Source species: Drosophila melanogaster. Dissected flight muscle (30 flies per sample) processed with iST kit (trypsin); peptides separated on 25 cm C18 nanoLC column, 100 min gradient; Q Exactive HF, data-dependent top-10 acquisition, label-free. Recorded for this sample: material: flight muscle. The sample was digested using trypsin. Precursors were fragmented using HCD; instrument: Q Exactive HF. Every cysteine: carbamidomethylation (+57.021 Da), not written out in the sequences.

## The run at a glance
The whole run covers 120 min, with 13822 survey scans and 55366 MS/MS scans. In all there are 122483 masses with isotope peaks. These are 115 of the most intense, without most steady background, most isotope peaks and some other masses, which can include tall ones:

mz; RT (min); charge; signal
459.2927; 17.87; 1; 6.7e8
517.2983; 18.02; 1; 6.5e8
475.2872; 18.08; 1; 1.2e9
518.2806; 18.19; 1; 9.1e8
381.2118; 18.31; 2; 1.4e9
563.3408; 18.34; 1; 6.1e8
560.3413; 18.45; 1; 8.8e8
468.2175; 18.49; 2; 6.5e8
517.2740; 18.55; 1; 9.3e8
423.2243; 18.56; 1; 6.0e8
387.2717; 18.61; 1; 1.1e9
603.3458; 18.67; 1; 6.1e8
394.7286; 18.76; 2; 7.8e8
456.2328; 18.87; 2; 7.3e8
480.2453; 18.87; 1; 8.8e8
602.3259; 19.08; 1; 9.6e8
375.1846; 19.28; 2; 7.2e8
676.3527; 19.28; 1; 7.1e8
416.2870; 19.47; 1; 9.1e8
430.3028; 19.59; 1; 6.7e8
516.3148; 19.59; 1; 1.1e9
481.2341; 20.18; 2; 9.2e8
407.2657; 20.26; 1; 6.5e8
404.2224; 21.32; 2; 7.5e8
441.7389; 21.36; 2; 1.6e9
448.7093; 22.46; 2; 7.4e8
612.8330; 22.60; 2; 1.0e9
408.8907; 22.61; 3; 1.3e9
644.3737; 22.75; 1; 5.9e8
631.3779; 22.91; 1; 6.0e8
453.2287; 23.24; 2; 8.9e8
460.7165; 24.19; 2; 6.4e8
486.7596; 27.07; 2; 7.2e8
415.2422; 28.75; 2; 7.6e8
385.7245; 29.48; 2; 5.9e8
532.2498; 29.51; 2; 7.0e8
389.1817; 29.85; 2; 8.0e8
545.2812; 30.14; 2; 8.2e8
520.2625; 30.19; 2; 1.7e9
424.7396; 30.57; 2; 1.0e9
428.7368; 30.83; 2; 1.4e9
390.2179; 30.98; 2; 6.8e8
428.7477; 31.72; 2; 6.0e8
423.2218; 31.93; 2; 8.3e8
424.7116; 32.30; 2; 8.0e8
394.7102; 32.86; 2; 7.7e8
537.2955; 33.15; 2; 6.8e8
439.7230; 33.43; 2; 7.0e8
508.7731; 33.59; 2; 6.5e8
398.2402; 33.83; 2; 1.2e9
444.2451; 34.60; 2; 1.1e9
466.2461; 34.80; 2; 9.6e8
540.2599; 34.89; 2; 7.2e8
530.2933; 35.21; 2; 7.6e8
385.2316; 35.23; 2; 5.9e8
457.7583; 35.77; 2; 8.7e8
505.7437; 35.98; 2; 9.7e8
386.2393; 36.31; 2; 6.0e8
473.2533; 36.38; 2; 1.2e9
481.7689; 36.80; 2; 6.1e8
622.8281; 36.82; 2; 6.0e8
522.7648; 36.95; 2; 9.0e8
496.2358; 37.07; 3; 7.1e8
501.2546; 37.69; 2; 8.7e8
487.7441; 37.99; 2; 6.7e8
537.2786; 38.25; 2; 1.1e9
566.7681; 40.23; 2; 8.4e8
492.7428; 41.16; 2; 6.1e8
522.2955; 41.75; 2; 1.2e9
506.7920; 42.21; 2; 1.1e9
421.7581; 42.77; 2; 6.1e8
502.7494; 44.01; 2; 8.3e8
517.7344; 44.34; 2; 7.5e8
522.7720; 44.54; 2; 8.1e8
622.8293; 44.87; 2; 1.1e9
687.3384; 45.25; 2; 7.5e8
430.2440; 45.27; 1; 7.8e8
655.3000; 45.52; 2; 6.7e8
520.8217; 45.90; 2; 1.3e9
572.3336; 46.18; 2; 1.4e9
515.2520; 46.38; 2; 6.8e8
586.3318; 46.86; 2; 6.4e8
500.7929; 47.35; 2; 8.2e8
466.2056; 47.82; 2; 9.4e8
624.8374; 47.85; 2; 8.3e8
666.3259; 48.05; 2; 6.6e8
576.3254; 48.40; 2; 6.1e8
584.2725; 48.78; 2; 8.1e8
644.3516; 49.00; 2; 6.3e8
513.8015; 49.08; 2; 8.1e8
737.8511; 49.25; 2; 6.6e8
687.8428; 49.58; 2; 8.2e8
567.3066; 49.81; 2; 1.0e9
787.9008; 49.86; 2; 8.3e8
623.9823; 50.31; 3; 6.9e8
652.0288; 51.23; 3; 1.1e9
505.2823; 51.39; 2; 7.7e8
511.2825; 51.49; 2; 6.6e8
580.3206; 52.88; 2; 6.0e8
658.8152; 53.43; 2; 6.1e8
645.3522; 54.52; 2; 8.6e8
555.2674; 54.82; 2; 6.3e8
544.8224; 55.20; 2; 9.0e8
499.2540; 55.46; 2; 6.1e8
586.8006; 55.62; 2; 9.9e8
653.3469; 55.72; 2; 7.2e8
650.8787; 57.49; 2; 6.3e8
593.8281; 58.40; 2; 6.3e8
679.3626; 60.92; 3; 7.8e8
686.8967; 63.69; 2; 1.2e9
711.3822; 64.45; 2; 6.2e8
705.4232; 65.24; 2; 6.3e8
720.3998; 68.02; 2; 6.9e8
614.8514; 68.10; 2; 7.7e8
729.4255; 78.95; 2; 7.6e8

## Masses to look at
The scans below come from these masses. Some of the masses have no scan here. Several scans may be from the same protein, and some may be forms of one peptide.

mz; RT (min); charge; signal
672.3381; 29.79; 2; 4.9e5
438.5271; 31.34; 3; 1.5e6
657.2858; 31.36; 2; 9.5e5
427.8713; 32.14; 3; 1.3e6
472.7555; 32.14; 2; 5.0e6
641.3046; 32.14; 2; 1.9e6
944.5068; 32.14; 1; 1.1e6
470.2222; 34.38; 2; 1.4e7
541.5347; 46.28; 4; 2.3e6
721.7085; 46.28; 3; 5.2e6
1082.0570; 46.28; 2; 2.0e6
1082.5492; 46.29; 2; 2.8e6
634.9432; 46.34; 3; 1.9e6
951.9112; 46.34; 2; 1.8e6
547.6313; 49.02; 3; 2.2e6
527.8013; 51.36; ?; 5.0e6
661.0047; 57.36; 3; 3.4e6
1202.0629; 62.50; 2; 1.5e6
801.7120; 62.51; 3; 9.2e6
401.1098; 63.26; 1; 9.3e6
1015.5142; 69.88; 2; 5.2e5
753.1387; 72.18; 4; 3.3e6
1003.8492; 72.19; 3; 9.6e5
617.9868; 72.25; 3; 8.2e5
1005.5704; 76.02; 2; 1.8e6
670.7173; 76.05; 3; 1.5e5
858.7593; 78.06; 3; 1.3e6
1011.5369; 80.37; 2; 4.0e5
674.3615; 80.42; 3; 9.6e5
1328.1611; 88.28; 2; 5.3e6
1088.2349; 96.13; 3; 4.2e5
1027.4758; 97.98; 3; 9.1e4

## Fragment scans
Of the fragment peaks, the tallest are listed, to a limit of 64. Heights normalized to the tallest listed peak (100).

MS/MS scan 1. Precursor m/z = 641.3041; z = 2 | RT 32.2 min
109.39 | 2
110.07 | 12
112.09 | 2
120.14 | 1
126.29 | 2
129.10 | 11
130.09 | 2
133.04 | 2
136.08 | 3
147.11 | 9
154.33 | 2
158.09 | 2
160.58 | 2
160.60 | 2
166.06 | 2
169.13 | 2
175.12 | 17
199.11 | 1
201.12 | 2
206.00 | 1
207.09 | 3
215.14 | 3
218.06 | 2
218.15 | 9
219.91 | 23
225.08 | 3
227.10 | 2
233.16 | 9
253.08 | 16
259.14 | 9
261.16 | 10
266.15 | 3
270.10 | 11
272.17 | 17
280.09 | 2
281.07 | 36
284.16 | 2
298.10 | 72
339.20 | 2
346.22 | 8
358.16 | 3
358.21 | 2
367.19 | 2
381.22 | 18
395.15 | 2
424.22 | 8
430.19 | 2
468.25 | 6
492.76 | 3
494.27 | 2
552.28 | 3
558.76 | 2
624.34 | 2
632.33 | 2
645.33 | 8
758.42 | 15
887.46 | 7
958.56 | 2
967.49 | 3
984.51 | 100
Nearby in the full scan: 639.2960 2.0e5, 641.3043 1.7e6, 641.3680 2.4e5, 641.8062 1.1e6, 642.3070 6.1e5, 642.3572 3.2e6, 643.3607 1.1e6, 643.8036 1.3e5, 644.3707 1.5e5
Sequence: CHPELGANVER
Confidence: firm, 99%
Competing matches: none close
What each peak is: 110.07 imm(H) | 112.09 imm(R-NH3) | 133.04 a1 | 158.09 y1-NH3 | 175.12 y1 | 199.11 int PE-CO | 227.10 int PE | 270.10 a2 | 280.09 b2-H2O | 298.10 b2 | 395.15 b3 | 468.25 int PELGA | 492.76 y9^2 | 552.28 y10-H2O^2 | 645.33 y6 | 758.42 y7 | 887.46 y8 | 967.49 y9-NH3 | 984.51 y9

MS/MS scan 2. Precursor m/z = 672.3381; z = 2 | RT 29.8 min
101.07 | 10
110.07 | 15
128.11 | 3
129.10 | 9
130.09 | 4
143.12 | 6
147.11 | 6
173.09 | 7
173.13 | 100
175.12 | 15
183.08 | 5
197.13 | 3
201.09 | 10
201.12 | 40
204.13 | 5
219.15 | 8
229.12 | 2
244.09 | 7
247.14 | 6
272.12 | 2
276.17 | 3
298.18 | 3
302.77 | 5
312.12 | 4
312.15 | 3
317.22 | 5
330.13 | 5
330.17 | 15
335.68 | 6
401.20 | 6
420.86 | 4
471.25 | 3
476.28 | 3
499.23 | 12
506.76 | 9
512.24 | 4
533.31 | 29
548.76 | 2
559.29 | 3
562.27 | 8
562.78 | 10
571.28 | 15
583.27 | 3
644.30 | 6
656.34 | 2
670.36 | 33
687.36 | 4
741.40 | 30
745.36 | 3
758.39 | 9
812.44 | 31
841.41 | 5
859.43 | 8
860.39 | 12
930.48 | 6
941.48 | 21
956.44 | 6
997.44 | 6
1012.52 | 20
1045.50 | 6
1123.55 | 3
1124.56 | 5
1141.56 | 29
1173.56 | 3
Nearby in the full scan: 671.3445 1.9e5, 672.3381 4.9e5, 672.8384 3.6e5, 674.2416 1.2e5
Sequence: GLQDATAQQQQR
Confidence: good, 90%
Competing matches: none close
What each peak is: 101.07 imm(Q) | 143.12 a2 | 175.12 y1 | 559.29 y4 | 687.36 y5 | 758.39 y6 | 841.41 y7-H2O | 859.43 y7 | 930.48 y8 | 1045.50 y9 | 1173.56 y10

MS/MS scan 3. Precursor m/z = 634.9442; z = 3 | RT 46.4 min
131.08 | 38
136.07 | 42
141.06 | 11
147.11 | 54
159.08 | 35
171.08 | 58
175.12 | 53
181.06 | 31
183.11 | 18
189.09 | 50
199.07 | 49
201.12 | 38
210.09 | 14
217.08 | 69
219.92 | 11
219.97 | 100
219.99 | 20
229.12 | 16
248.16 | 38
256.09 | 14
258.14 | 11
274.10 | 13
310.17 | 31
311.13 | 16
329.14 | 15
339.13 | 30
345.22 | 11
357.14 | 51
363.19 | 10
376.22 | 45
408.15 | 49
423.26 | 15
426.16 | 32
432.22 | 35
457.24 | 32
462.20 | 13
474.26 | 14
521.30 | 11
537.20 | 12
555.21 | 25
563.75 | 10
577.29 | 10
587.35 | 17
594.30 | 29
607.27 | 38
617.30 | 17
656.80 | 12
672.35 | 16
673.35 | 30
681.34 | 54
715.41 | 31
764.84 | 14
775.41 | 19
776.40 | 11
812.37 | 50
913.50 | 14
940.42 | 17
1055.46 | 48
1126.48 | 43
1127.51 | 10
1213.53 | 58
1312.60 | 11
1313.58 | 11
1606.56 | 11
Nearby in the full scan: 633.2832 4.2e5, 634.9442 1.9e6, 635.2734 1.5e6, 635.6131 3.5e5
Sequence: ESGTSEVSADQMSHFYK
Confidence: firm, 99%
Competing matches: none close
What each peak is: 131.08 int GT-CO | 136.07 imm(Y) | 141.06 int GT-H2O | 147.11 y1 | 159.08 int GT | 189.09 a2 | 199.07 b2-H2O | 201.12 int EV-CO | 217.08 b2 | 229.12 int EV | 256.09 b3-H2O | 258.14 int VSA | 274.10 b3 | 310.17 y2 | 357.14 b4-H2O | 457.24 y3 | 462.20 y7-NH3^2 | 563.75 y9^2 | 577.29 y4-NH3 | 594.30 y4 | 607.27 y10^2 | 656.80 y11^2 | 681.34 y5 | 764.84 y13^2 | 812.37 y6 | 940.42 y7 | 1055.46 y8 | 1126.48 y9 | 1213.53 y10 | 1312.60 y11

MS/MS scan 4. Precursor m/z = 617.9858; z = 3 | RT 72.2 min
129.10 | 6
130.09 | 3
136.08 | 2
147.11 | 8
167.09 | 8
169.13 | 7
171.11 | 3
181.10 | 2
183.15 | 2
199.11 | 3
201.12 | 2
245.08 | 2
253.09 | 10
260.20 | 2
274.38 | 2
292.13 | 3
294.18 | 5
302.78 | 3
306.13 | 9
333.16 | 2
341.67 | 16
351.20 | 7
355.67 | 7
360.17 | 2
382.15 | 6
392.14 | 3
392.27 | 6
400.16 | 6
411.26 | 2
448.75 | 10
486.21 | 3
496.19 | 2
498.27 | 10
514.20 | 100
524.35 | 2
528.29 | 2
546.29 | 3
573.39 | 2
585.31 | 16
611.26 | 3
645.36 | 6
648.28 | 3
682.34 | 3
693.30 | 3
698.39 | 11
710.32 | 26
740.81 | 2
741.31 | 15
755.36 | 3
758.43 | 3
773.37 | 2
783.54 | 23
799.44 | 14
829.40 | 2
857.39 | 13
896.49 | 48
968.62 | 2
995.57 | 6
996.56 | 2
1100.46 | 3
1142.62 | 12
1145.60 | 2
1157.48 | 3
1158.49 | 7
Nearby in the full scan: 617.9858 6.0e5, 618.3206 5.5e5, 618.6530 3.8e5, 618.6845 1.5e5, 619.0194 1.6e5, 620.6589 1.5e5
Sequence: HDFNPVFVPTLSFGFK
Confidence: firm, 99%
Competing matches: none close
What each peak is: 129.10 y1-H2O | 130.09 y1-NH3 | 147.11 y1 | 171.11 int PT-CO | 181.10 int PT-H2O | 199.11 int PT | 201.12 int LS | 253.09 b2 | 292.13 int SFG | 294.18 y2 | 306.13 b5^2 | 351.20 y3 | 355.67 b6^2 | 382.15 b3-H2O | 400.16 b3 | 411.26 int VPTL | 448.75 y8^2 | 486.21 a4 | 496.19 b4-H2O | 498.27 y4 | 514.20 b4 | 546.29 int PTLSF | 585.31 y5 | 611.26 b5 | 693.30 b6-NH3 | 698.39 y6 | 710.32 b6 | 799.44 y7 | 829.40 a7 | 857.39 b7 | 896.49 y8 | 995.57 y9 | 1142.62 y10

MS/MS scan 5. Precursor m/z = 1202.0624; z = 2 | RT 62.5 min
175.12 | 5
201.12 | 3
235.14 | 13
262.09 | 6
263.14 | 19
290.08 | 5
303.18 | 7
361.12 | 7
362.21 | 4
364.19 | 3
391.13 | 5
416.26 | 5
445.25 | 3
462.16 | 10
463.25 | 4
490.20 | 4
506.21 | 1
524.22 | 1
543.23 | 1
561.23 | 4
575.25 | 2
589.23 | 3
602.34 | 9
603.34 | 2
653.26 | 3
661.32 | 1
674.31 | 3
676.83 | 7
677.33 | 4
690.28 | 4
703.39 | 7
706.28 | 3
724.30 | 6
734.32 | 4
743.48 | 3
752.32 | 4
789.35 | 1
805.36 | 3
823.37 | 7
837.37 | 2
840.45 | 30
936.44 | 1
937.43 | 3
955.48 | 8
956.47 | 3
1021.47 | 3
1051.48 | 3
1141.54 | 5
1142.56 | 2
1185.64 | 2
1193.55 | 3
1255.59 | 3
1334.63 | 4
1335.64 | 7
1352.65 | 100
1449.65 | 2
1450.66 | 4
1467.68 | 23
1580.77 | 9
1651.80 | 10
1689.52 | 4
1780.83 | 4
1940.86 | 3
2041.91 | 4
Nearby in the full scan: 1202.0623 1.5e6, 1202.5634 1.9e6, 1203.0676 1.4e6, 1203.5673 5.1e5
Sequence: VYVTCEAIDPNWDHTWIQR
Confidence: firm, 99%
Competing matches: none close
What each peak is: 175.12 y1 | 201.12 int VT | 235.14 a2 | 262.09 int TC | 263.14 b2 | 290.08 int CE | 303.18 y2 | 361.12 int CEA | 362.21 b3 | 364.19 int YVT | 391.13 int TCE | 416.26 y3 | 445.25 b4-H2O | 462.16 int TCEA | 463.25 b4 | 490.20 int VTCE | 524.22 int YVTC | 602.34 y4 | 676.83 y10^2 | 703.39 y5 | 734.32 b6-H2O | 752.32 b6 | 805.36 b7-H2O | 823.37 b7 | 840.45 y6 | 936.44 b8 | 955.48 y7 | 1021.47 y16^2 | 1051.48 b9 | 1141.54 y8 | 1193.55 parent-NH3^2 | 1255.59 y9 | 1334.63 y10-H2O | 1335.64 y10-NH3 | 1352.65 y10 | 1449.65 y11-H2O | 1450.66 y11-NH3 | 1467.68 y11 | 1580.77 y12 | 1651.80 y13 | 1780.83 y14 | 1940.86 y15 | 2041.91 y16

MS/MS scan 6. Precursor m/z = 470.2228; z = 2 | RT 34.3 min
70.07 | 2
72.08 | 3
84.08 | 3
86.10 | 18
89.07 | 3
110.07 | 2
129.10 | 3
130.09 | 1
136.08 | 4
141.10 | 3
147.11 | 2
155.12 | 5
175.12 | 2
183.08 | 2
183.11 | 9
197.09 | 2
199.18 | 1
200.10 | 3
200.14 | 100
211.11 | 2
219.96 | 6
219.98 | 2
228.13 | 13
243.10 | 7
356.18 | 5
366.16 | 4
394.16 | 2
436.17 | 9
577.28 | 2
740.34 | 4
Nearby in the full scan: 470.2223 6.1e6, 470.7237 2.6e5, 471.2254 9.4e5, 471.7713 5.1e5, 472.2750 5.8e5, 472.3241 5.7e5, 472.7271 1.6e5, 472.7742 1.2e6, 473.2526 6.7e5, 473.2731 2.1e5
Sequence: AQYELCR
Confidence: good, 95%
Competing matches: none close
What each peak is: 86.10 imm(L/I) | 136.08 imm(Y) | 175.12 y1 | 183.08 b2-NH3 | 200.10 b2 | 577.28 y4 | 740.34 y5

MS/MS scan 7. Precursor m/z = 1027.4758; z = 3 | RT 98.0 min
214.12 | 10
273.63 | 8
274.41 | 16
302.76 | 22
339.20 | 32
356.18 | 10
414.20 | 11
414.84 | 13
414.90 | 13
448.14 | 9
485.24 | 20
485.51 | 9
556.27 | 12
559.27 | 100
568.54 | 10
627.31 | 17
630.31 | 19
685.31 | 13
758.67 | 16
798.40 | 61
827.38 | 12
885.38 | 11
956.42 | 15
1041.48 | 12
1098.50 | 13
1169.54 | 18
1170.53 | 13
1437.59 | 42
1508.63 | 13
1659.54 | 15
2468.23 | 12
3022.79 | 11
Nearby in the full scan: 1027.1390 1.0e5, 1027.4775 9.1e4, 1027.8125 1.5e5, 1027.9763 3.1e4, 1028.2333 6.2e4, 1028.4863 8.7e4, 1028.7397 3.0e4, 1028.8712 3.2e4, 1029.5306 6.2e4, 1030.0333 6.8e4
Sequence: unknown

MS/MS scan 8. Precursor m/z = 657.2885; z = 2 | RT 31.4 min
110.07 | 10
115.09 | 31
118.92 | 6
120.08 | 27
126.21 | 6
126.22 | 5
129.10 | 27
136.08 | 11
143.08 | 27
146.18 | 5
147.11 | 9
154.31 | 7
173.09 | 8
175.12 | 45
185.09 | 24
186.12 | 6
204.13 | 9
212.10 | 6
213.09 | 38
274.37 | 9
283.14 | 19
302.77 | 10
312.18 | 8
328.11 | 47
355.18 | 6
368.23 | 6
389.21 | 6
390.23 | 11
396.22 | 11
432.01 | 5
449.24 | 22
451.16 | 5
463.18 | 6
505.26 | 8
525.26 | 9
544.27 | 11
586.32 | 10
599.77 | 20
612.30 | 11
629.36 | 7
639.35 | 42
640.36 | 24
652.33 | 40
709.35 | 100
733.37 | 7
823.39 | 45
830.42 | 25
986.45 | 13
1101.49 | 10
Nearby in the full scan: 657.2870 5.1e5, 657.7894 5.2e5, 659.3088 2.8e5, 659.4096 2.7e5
Sequence: DPDYNPYHHR
Confidence: firm, 99%
Competing matches: none close
What each peak is: 110.07 imm(H) | 136.08 imm(Y) | 175.12 y1 | 185.09 a2 | 212.10 int NP | 213.09 b2 | 312.18 y2 | 328.11 b3 | 355.18 y5^2 | 449.24 y3 | 599.77 y9^2 | 612.30 y4 | 709.35 y5 | 823.39 y6 | 986.45 y7 | 1101.49 y8

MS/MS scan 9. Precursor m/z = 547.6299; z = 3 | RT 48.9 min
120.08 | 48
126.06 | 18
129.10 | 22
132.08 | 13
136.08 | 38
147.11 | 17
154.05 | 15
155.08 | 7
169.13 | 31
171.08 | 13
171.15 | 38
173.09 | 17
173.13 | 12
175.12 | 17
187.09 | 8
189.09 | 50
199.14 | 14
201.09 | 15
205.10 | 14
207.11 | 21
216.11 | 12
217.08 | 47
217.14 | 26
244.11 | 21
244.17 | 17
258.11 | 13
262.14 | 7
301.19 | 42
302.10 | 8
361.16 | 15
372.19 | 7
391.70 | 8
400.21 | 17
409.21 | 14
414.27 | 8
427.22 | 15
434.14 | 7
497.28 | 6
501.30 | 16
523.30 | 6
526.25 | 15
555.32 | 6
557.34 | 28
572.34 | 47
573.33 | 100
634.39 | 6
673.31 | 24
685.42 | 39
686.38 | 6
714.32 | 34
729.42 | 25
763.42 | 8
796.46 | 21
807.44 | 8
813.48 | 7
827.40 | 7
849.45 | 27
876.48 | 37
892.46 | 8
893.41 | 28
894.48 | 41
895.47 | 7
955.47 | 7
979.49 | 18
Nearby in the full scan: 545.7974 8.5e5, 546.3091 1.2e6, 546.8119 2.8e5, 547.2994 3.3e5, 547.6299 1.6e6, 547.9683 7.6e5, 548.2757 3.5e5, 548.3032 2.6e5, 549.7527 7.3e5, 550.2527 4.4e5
Sequence: no peptide assigned
A peptide near this m/z would explain some peaks: AYVHNELQIASIGPK, charge 3, m/z 547.30; its peaks: 147.11 y1 | 244.17 y2 | 301.19 y3 | 414.27 y4 | 501.30 y5 | 572.34 y6 | 685.42 y7 | 714.32 b6 | 813.48 y8 | 827.40 b7 | 955.47 b8

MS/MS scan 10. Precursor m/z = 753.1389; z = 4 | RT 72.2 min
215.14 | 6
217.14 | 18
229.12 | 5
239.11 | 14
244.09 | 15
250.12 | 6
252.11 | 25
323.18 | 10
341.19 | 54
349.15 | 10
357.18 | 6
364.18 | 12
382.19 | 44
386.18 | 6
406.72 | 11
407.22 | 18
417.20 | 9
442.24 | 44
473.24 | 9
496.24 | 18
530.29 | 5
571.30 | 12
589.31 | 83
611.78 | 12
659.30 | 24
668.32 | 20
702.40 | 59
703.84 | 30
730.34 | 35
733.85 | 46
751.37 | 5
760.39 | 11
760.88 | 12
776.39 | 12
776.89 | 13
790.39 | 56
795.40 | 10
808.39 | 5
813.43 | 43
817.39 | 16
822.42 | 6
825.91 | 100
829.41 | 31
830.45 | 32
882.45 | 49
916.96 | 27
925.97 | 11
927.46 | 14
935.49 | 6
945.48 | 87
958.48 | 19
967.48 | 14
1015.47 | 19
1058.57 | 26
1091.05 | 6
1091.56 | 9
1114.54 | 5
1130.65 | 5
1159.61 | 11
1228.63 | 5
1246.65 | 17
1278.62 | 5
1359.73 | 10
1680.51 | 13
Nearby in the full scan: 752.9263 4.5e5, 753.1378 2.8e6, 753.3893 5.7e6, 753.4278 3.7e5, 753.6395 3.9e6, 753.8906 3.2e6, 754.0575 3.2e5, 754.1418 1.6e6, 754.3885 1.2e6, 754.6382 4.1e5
Sequence: MLHNYAVGEVTHNLALSTLDQLFTHGK
Confidence: firm, 99%
Competing matches: none close
What each peak is: 215.14 int TL | 217.14 a2 | 229.12 int EV | 239.11 int TH | 244.09 int DQ | 252.11 int HN | 323.18 y3-H2O | 341.19 y3 | 349.15 int NYA | 357.18 int LDQ | 364.18 b3-H2O | 382.19 b3 | 386.18 int FTH | 406.72 y7-H2O^2 | 407.22 y7-NH3^2 | 417.20 int STLD | 442.24 y4 | 473.24 y8^2 | 496.24 b4 | 571.30 y5-H2O | 589.31 y5 | 659.30 b5 | 702.40 y6 | 730.34 b6 | 733.85 b13^2 | 790.39 b14^2 | 813.43 y7-NH3 | 817.39 b15-NH3^2 | 825.91 b15^2 | 829.41 b7 | 830.45 y7 | 882.45 b16^2 | 916.96 b17-H2O^2 | 925.97 b17^2 | 927.46 y8-H2O | 945.48 y8 | 967.48 b18-H2O^2 | 1015.47 b9 | 1058.57 y9 | 1114.54 b10 | 1159.61 y10 | 1228.63 y11-H2O | 1246.65 y11 | 1359.73 y12

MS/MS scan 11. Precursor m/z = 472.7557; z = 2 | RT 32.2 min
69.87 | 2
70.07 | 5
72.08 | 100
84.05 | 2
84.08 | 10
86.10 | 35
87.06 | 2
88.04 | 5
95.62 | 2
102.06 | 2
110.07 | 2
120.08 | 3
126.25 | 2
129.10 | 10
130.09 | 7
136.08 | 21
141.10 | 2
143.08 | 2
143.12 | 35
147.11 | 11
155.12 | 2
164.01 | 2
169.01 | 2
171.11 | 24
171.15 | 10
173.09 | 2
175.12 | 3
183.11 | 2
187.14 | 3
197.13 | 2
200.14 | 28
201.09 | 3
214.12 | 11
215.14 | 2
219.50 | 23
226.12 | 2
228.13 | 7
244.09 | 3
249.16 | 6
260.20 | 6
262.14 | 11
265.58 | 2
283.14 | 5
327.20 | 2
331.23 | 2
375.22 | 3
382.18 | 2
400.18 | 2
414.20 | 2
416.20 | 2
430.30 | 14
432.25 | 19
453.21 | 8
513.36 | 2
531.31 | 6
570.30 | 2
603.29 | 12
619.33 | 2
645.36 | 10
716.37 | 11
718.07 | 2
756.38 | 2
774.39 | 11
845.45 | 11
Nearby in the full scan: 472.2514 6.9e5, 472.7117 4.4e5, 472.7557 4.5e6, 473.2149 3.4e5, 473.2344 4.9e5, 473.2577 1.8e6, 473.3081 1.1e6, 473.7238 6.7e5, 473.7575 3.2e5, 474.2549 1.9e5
Sequence: VAENVGIDK
Confidence: firm, 99%
Competing matches: none close
What each peak is: 72.08 imm(V) | 84.05 imm(E-H2O) | 84.08 imm(K-NH3) | 86.10 imm(L/I) | 87.06 imm(N) | 88.04 imm(D) | 102.06 imm(E) | 129.10 y1-H2O | 130.09 y1-NH3 | 143.12 a2 | 147.11 y1 | 171.11 b2 | 173.09 int AE-CO | 201.09 int AE | 214.12 int NV | 244.09 int EN | 262.14 y2 | 375.22 y3 | 400.18 int ENVG | 414.20 b4 | 432.25 y4 | 531.31 y5 | 570.30 b6 | 645.36 y6 | 756.38 y7-H2O | 774.39 y7 | 845.45 y8

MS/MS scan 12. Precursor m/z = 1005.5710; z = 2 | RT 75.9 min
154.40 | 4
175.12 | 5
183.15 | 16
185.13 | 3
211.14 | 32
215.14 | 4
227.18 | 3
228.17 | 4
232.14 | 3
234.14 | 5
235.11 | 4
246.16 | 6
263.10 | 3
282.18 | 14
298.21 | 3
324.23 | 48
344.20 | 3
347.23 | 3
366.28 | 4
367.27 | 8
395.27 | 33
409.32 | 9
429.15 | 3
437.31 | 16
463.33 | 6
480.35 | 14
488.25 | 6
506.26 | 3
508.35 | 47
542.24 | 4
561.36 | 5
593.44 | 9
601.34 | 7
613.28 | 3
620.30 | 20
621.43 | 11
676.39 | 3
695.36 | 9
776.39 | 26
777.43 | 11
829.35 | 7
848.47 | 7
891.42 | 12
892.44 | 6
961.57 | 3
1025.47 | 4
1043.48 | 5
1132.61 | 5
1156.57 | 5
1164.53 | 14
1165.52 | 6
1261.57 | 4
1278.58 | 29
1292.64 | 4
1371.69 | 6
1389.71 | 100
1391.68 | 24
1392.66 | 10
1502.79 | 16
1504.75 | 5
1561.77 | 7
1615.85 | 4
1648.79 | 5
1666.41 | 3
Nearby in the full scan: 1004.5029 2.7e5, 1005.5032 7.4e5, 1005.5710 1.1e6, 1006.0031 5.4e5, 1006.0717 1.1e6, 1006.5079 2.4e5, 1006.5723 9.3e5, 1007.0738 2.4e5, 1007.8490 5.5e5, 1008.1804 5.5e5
Sequence: ALPLLLPCGNLATDTLLSK
Confidence: firm, 99%
Competing matches: none close
What each peak is: 183.15 int LP-CO | 185.13 b2 | 211.14 int LP | 215.14 int TL | 227.18 int LL | 234.14 y2 | 282.18 b3 | 324.23 int LPL | 347.23 y3 | 367.27 a4 | 395.27 b4 | 437.31 int LPLL | 480.35 a5 | 508.35 b5 | 542.24 int PCGNL | 561.36 y5 | 593.44 a6 | 613.28 int PCGNLA | 621.43 b6 | 676.39 y6 | 695.36 y13^2 | 777.43 y7 | 848.47 y8 | 1132.61 y11 | 1292.64 y12 | 1371.69 y13-H2O | 1389.71 y13 | 1502.79 y14

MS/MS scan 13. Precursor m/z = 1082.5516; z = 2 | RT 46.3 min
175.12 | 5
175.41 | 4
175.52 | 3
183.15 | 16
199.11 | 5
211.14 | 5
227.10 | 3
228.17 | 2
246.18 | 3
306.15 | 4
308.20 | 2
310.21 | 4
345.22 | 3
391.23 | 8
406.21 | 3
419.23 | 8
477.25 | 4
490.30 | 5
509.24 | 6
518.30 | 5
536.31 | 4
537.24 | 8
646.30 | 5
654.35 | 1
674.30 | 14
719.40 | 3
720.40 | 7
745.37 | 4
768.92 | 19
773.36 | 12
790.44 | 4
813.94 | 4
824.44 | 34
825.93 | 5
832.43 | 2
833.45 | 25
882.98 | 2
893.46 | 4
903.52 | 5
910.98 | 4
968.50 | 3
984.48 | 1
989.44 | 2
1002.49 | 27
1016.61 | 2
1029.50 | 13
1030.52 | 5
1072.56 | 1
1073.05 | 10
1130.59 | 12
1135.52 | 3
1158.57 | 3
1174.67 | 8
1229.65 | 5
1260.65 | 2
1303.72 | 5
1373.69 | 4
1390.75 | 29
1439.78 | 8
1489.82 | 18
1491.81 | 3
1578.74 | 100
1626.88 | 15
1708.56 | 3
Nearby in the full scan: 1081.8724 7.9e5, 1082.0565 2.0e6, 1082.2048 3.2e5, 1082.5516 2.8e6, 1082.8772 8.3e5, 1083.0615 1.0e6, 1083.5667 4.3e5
Sequence: VQDGHHVSEGTILATQLTTR isolated at M+1
Confidence: good, 90%
Competing matches: none close
What each peak is: 175.12 y1 | 490.30 y4 | 509.24 a5 | 537.24 b5 | 646.30 a6 | 674.30 b6 | 719.40 y6 | 745.37 a7 | 773.36 b7 | 790.44 y7 | 813.94 y15^2 | 903.52 y8 | 910.98 y17^2 | 968.50 y18^2 | 989.44 b9 | 1016.61 y9 | 1073.05 parent-H2O^2 | 1174.67 y11 | 1303.72 y12 | 1373.69 b13 | 1390.75 y13 | 1489.82 y14 | 1626.88 y15

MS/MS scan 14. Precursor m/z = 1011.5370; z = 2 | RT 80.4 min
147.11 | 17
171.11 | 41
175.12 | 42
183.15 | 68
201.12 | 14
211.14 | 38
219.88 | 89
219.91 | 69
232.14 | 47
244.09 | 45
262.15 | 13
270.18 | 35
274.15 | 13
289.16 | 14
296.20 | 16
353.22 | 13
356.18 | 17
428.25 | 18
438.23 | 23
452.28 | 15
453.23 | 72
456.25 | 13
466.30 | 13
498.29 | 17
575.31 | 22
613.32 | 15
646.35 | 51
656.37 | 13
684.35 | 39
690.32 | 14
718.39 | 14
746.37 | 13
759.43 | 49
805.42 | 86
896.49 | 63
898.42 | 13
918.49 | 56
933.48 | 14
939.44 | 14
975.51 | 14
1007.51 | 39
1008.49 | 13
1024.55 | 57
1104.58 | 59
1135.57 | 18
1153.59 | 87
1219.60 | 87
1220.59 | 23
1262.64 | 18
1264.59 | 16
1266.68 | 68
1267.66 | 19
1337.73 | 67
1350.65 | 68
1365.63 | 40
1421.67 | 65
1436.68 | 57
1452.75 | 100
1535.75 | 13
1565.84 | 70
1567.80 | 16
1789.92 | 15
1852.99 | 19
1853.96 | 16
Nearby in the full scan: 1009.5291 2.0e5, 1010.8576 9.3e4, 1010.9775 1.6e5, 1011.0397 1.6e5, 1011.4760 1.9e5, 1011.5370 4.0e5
Sequence: APSSLLDALEQHLATLEGR isolated at M+1
Confidence: firm, 99%
Competing matches: none close
What each peak is: 175.12 y1 | 201.12 int SL | 232.14 y2 | 428.25 a5 | 438.23 b5-H2O | 456.25 b5 | 498.29 int PSSLL | 575.31 y5 | 613.32 int PSSLLD | 646.35 y6 | 684.35 b7 | 759.43 y7 | 896.49 y8 | 918.49 y17-NH3^2 | 975.51 y18^2 | 1007.51 y9-NH3 | 1024.55 y9 | 1135.57 y10-H2O | 1153.59 y10 | 1262.64 b12 | 1266.68 y11 | 1337.73 y12 | 1452.75 y13 | 1565.84 y14 | 1789.92 b17 | 1852.99 y17

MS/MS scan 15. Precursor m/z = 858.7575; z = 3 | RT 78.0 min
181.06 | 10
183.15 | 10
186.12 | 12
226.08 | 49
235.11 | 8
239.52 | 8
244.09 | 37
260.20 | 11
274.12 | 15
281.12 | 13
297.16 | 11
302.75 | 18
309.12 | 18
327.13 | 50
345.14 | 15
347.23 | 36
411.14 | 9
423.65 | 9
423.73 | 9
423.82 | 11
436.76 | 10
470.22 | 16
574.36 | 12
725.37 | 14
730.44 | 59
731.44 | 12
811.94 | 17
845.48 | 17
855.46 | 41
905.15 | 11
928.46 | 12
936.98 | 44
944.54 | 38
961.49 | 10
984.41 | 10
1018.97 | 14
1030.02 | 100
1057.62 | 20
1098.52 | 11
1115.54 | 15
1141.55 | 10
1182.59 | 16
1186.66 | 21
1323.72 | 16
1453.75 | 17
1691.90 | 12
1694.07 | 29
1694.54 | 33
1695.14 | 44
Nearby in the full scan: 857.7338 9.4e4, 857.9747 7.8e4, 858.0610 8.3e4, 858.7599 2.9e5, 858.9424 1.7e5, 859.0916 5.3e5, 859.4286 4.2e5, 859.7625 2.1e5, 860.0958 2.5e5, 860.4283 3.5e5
Sequence: not identified

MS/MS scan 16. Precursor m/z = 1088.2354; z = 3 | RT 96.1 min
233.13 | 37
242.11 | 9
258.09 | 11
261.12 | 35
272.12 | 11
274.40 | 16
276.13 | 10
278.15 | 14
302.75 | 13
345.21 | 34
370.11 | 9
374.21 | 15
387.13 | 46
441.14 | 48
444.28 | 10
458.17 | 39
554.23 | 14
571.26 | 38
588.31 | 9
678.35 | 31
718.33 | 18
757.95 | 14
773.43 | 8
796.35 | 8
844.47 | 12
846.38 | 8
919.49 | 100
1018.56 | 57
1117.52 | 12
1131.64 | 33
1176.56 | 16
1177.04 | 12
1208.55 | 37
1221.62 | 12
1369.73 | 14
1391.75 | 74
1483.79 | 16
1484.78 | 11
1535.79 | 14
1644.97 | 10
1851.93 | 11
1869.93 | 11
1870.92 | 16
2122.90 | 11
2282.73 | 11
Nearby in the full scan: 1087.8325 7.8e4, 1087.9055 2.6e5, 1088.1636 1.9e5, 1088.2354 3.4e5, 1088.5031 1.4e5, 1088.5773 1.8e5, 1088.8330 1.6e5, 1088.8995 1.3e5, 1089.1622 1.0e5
Sequence: STAEAFQILISHALGDAGSPYLVGAISEAIMK isolated at M+2
Confidence: fair, 75%
Competing matches: STAEAFQ[+0.9840]ILISHALGDAGSPYLVGAISEAIMK isolated at M+1 (speculative, 10%)
Deamidation and a 13C precursor both add about 1 Da.
What each peak is (best match): 242.11 b3-H2O | 261.12 y2-NH3 | 272.12 int AEA | 276.13 int FQ | 278.15 y2 | 374.21 y3-NH3 | 678.35 y6 | 773.43 y7-H2O | 844.47 y8-H2O | 919.49 y9 | 1018.56 y10 | 1131.64 y11 | 1369.73 b13 | 1391.75 y13 | 1535.79 y15 | 1851.93 b19-H2O | 1869.93 b19 | 1870.92 b19 13C

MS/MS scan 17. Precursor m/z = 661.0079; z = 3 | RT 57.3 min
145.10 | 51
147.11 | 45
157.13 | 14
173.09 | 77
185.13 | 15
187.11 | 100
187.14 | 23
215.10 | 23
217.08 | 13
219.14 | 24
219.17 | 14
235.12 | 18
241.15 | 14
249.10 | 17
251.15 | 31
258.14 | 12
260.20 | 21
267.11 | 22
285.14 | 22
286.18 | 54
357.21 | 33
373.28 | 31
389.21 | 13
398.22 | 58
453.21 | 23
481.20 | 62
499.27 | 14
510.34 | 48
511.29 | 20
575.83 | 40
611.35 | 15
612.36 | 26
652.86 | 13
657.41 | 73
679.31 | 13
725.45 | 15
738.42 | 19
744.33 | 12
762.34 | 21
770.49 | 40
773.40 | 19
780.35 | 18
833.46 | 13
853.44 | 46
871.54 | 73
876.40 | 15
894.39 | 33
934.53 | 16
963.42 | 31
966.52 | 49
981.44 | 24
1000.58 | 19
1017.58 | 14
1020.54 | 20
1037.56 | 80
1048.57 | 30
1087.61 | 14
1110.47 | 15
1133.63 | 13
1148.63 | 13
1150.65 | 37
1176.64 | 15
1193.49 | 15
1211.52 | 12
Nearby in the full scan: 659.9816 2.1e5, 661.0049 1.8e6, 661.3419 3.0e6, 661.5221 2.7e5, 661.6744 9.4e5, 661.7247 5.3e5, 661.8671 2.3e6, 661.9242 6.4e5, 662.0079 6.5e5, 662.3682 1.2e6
Sequence: DVEHPTTNSETLFHLLK
Confidence: firm, 99%
Competing matches: none close
What each peak is: 147.11 y1 | 187.11 a2 | 187.14 y3^2 | 215.10 b2 | 217.08 int SE | 235.12 int HP | 249.10 int EH-H2O | 251.15 int HL | 260.20 y2 | 267.11 int EH | 285.14 int FH | 373.28 y3 | 398.22 int LFH | 453.21 a4 | 481.20 b4 | 499.27 int TLFH | 510.34 y4 | 657.41 y5 | 679.31 b6 | 762.34 b7-H2O | 770.49 y6 | 780.35 b7 | 871.54 y7 | 894.39 b8 | 963.42 b9-H2O | 981.44 b9 | 1000.58 y8 | 1087.61 y9 | 1110.47 b10 | 1193.49 b11-H2O | 1211.52 b11

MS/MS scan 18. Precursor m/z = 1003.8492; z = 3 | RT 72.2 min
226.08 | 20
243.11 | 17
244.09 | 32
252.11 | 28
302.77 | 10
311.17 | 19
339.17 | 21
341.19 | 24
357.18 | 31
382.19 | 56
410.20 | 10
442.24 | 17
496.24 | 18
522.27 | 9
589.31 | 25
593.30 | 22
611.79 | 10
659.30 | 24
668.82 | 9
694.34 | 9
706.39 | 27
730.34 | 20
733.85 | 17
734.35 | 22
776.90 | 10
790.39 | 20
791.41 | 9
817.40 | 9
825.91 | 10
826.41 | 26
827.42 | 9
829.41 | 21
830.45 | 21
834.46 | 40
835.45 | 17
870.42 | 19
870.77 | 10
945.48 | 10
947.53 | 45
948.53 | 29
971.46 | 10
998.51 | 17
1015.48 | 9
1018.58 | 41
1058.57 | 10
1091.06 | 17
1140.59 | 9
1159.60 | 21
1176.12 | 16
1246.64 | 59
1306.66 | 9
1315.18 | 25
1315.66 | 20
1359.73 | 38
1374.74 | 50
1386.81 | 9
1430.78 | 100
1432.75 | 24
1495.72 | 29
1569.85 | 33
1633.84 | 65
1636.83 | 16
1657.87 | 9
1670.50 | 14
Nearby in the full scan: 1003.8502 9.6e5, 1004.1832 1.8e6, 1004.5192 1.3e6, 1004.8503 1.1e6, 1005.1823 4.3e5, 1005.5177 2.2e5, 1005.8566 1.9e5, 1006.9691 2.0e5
The same neutral mass as scan 10, at another charge and at about the same time. Shared peaks include that scan's y4, y5, y7, y8, y9, y10, y11 and y12.
Sequence: MLHNYAVGEVTHNLALSTLDQLFTHGK
Confidence: firm, 99%
Competing matches: none close
What each peak is: 244.09 int DQ | 252.11 int HN | 341.19 y3 | 357.18 int LDQ | 382.19 b3 | 442.24 y4 | 496.24 b4 | 589.31 y5 | 659.30 b5 | 730.34 b6 | 733.85 b13^2 | 734.35 b13^2 13C | 790.39 b14^2 | 817.40 b15-NH3^2 | 825.91 b15^2 | 829.41 b7 | 830.45 y7 | 945.48 y8 | 1015.48 b9 | 1058.57 y9 | 1091.06 y20^2 | 1140.59 y21^2 | 1159.60 y10 | 1176.12 y22^2 | 1246.64 y11 | 1359.73 y12 | 1430.78 y13 | 1657.87 y15

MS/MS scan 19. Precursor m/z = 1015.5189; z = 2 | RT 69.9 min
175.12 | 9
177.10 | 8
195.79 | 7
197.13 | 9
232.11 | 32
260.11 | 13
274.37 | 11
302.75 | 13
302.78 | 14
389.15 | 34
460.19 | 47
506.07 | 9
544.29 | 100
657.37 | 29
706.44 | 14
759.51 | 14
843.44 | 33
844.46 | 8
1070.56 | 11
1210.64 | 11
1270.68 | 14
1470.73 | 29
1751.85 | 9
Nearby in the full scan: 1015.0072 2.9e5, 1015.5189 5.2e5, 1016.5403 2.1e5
Sequence: CVEAVAESLNLGELPGGWK isolated at M+1
Confidence: good, 90%
Competing matches: none close
What each peak is: 232.11 a2 | 260.11 b2 | 389.15 b3 | 460.19 b4 | 544.29 y5 | 657.37 y6 | 843.44 y8 | 1070.56 y10 | 1270.68 y12

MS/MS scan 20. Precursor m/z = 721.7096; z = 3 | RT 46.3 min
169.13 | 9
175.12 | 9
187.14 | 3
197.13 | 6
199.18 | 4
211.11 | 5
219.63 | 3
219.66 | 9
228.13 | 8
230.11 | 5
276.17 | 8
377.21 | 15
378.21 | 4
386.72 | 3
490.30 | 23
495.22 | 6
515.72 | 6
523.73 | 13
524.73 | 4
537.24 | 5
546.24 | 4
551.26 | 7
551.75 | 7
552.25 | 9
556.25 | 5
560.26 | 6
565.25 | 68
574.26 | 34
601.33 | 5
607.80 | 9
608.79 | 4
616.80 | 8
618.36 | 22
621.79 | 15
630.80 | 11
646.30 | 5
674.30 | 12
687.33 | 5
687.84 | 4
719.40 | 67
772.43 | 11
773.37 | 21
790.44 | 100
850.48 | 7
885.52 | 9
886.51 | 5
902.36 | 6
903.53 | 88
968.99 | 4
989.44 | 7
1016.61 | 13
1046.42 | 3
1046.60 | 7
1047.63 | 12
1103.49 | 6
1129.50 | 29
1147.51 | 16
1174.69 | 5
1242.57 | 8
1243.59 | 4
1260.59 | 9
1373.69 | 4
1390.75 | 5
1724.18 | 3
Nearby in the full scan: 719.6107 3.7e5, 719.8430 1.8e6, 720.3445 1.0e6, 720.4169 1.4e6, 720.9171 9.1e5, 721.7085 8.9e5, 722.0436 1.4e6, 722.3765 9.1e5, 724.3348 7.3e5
Sequence: VQDGHHVSEGTILATQLTTR
Confidence: firm, 99%
Competing matches: none close
What each peak is: 175.12 y1 | 211.11 b2-NH3 | 228.13 b2 | 230.11 int TQ | 276.17 y2 | 377.21 y3 | 386.72 y7-H2O^2 | 490.30 y4 | 495.22 b9^2 | 523.73 b10^2 | 537.24 b5 | 565.25 b11-H2O^2 | 574.26 b11^2 | 601.33 y5-NH3 | 618.36 y5 | 621.79 b12-H2O^2 | 630.80 b12^2 | 646.30 a6 | 674.30 b6 | 719.40 y6 | 772.43 y7-H2O | 773.37 b7 | 790.44 y7 | 885.52 y8-H2O | 903.53 y8 | 989.44 b9 | 1016.61 y9 | 1129.50 b11-H2O | 1147.51 b11 | 1260.59 b12 | 1390.75 y13

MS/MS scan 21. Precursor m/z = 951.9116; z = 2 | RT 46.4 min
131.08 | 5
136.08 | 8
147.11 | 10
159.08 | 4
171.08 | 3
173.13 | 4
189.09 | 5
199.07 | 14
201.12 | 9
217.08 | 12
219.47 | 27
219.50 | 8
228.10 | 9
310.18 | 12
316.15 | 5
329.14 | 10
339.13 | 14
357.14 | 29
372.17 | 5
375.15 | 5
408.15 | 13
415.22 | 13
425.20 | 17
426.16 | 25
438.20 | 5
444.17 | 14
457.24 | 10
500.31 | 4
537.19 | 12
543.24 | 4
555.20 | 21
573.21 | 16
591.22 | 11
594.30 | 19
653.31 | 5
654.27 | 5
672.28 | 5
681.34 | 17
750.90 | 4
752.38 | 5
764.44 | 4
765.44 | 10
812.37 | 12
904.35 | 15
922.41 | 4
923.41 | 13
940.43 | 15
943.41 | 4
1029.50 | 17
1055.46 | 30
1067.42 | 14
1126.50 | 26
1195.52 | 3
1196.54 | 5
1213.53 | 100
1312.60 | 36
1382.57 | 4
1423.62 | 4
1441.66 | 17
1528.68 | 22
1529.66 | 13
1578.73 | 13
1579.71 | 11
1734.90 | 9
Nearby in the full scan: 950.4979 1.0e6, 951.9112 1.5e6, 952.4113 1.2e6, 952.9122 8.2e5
The same neutral mass as scan 3, at another charge and at about the same time. The peaks in common include scan 3's y4, y5, y6, y7, y8, y9, y10 and y11.
Sequence: ESGTSEVSADQMSHFYK
Confidence: firm, 99%
Competing matches: none close
What each peak is: 131.08 int GT-CO | 136.08 imm(Y) | 147.11 y1 | 159.08 int GT | 189.09 a2 | 199.07 b2-H2O | 217.08 b2 | 310.18 y2 | 316.15 int SEV | 357.14 b4-H2O | 372.17 int SHF | 375.15 b4 | 444.17 b5-H2O | 457.24 y3 | 573.21 b6-H2O | 591.22 b6 | 594.30 y4 | 672.28 b7-H2O | 681.34 y5 | 812.37 y6 | 922.41 y7-H2O | 923.41 y7-NH3 | 940.43 y7 | 1055.46 y8 | 1126.50 y9 | 1195.52 y10-H2O | 1213.53 y10 | 1312.60 y11 | 1423.62 y12-H2O | 1528.68 y13

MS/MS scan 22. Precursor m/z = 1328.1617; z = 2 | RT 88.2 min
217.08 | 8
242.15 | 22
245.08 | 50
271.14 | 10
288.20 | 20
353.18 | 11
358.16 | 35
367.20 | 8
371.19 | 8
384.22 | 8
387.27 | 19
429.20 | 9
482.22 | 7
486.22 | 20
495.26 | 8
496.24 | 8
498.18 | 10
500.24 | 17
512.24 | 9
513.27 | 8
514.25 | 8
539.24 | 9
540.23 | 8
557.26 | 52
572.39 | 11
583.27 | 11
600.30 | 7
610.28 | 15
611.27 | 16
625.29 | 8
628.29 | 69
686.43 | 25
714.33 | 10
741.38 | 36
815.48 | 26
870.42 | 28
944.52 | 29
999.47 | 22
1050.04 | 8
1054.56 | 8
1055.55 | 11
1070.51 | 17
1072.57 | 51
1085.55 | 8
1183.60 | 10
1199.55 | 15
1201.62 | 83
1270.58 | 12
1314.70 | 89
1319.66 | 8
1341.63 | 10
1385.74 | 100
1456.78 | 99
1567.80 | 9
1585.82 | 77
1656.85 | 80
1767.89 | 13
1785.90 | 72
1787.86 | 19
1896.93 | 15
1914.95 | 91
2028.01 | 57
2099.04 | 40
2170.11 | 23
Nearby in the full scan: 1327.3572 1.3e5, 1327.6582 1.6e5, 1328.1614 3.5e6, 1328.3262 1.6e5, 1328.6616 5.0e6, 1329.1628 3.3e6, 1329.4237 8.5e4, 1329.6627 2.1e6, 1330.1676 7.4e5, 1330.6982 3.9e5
Sequence: unknown

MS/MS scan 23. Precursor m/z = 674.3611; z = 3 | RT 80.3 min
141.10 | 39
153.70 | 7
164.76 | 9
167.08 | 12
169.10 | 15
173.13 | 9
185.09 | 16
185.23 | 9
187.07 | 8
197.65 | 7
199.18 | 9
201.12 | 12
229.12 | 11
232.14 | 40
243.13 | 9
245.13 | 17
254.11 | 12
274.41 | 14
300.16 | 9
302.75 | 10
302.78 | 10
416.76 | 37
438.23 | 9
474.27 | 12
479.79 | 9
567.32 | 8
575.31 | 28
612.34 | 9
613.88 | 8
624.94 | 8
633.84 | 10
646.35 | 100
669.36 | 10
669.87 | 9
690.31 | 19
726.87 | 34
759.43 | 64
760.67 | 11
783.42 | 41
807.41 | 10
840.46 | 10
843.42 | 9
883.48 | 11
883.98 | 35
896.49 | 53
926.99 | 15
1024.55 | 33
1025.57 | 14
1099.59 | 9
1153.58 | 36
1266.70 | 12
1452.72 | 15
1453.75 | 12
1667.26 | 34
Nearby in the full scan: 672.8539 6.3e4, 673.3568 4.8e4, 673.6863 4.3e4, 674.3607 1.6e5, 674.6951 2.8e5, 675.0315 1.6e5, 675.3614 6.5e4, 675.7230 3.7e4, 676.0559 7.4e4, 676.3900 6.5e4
Sequence: APSSLLDALEQHLATLEGR
Confidence: firm, 99%
Competing matches: none close
What each peak is: 141.10 a2 | 167.08 int PS-H2O | 169.10 b2 | 173.13 int SL-CO | 185.09 int PS | 187.07 int DA | 201.12 int SL | 229.12 int LD | 232.14 y2 | 243.13 int LE | 300.16 int LDA | 438.23 b5-H2O | 474.27 y4 | 575.31 y5 | 633.84 y11^2 | 646.35 y6 | 669.36 y12^2 | 726.87 y13^2 | 759.43 y7 | 783.42 y14^2 | 883.48 y16^2 | 896.49 y8 | 926.99 y17^2 | 1024.55 y9 | 1153.58 y10 | 1452.72 y13

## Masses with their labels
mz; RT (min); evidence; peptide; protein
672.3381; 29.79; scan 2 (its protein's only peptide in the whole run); GLQDATAQQQQR; spin (rests on one peptide)
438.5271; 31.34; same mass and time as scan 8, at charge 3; DPDYNPYHHR; GH17693p (D3DME7)
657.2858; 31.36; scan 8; DPDYNPYHHR; GH17693p (D3DME7)
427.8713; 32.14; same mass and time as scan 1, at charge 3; CHPELGANVER; Uros1
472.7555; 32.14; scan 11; VAENVGIDK; lap
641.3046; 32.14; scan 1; CHPELGANVER; Uros1
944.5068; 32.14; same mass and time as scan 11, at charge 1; VAENVGIDK; lap
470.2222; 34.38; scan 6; AQYELCR; GH17693p (D3DME7)
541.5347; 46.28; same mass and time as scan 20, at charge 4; VQDGHHVSEGTILATQLTTR; mRpL27-RA
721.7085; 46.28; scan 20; VQDGHHVSEGTILATQLTTR; mRpL27-RA
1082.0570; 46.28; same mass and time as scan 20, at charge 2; VQDGHHVSEGTILATQLTTR; mRpL27-RA
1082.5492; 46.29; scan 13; VQDGHHVSEGTILATQLTTR isolated at M+1; mRpL27-RA
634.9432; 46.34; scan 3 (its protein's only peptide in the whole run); ESGTSEVSADQMSHFYK; coa8 (rests on one peptide)
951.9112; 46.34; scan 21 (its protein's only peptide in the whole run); ESGTSEVSADQMSHFYK; coa8 (rests on one peptide)
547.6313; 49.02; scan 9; unknown; -
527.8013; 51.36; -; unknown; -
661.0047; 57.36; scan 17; DVEHPTTNSETLFHLLK; GH17693p (D3DME7)
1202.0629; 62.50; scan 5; VYVTCEAIDPNWDHTWIQR; mRpL27-RA
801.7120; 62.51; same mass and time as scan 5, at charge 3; VYVTCEAIDPNWDHTWIQR; mRpL27-RA
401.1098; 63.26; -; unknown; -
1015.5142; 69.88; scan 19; CVEAVAESLNLGELPGGWK isolated at M+1; Uros1
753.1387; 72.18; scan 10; MLHNYAVGEVTHNLALSTLDQLFTHGK; Uros1
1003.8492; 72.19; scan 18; MLHNYAVGEVTHNLALSTLDQLFTHGK; Uros1
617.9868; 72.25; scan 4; HDFNPVFVPTLSFGFK; Uros1
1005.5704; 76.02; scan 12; ALPLLLPCGNLATDTLLSK; Uros1
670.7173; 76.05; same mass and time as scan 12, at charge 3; ALPLLLPCGNLATDTLLSK; Uros1
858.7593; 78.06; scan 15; unknown; -
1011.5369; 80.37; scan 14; APSSLLDALEQHLATLEGR isolated at M+1; lap
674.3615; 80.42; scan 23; APSSLLDALEQHLATLEGR; lap
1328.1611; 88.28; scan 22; unknown; -
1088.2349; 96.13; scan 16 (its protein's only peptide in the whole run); STAEAFQILISHALGDAGSPYLVGAISEAIMK isolated at M+2 (uncertain); spin (rests on one peptide)
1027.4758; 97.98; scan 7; unknown; -

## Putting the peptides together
- Scans 1, 4, 10, 12, 18 and 19: 5 peptides of Uroporphyrinogen-III synthase (Uros1, Q9W3B3). These scans cover residues 28-43, 68-113, 134-152 and 170-180 of its 277 residues.
- Scans 2 and 16: 2 peptides of Protein spinster (spin, Q9GQQ0). These scans cover residues 460-491 and 587-598 of its 605 residues.
- Scans 5, 13 and 20: 2 peptides of Large ribosomal subunit protein bL27m (mRpL27-RA, B5RJ05). These scans cover residues 65-84 and 107-125 of its 157 residues.
- Scans 6, 8 and 17: 3 peptides of GH17693p (CG7888-RB, D3DME7). These scans cover residues 44-70 and 113-119 of its 471 residues.
- Scans 11, 14 and 23: 2 peptides of Phosphatidylinositol-binding clathrin assembly protein LAP (lap, Q9VI75). These scans cover residues 267-275 and 284-302 of its 468 residues.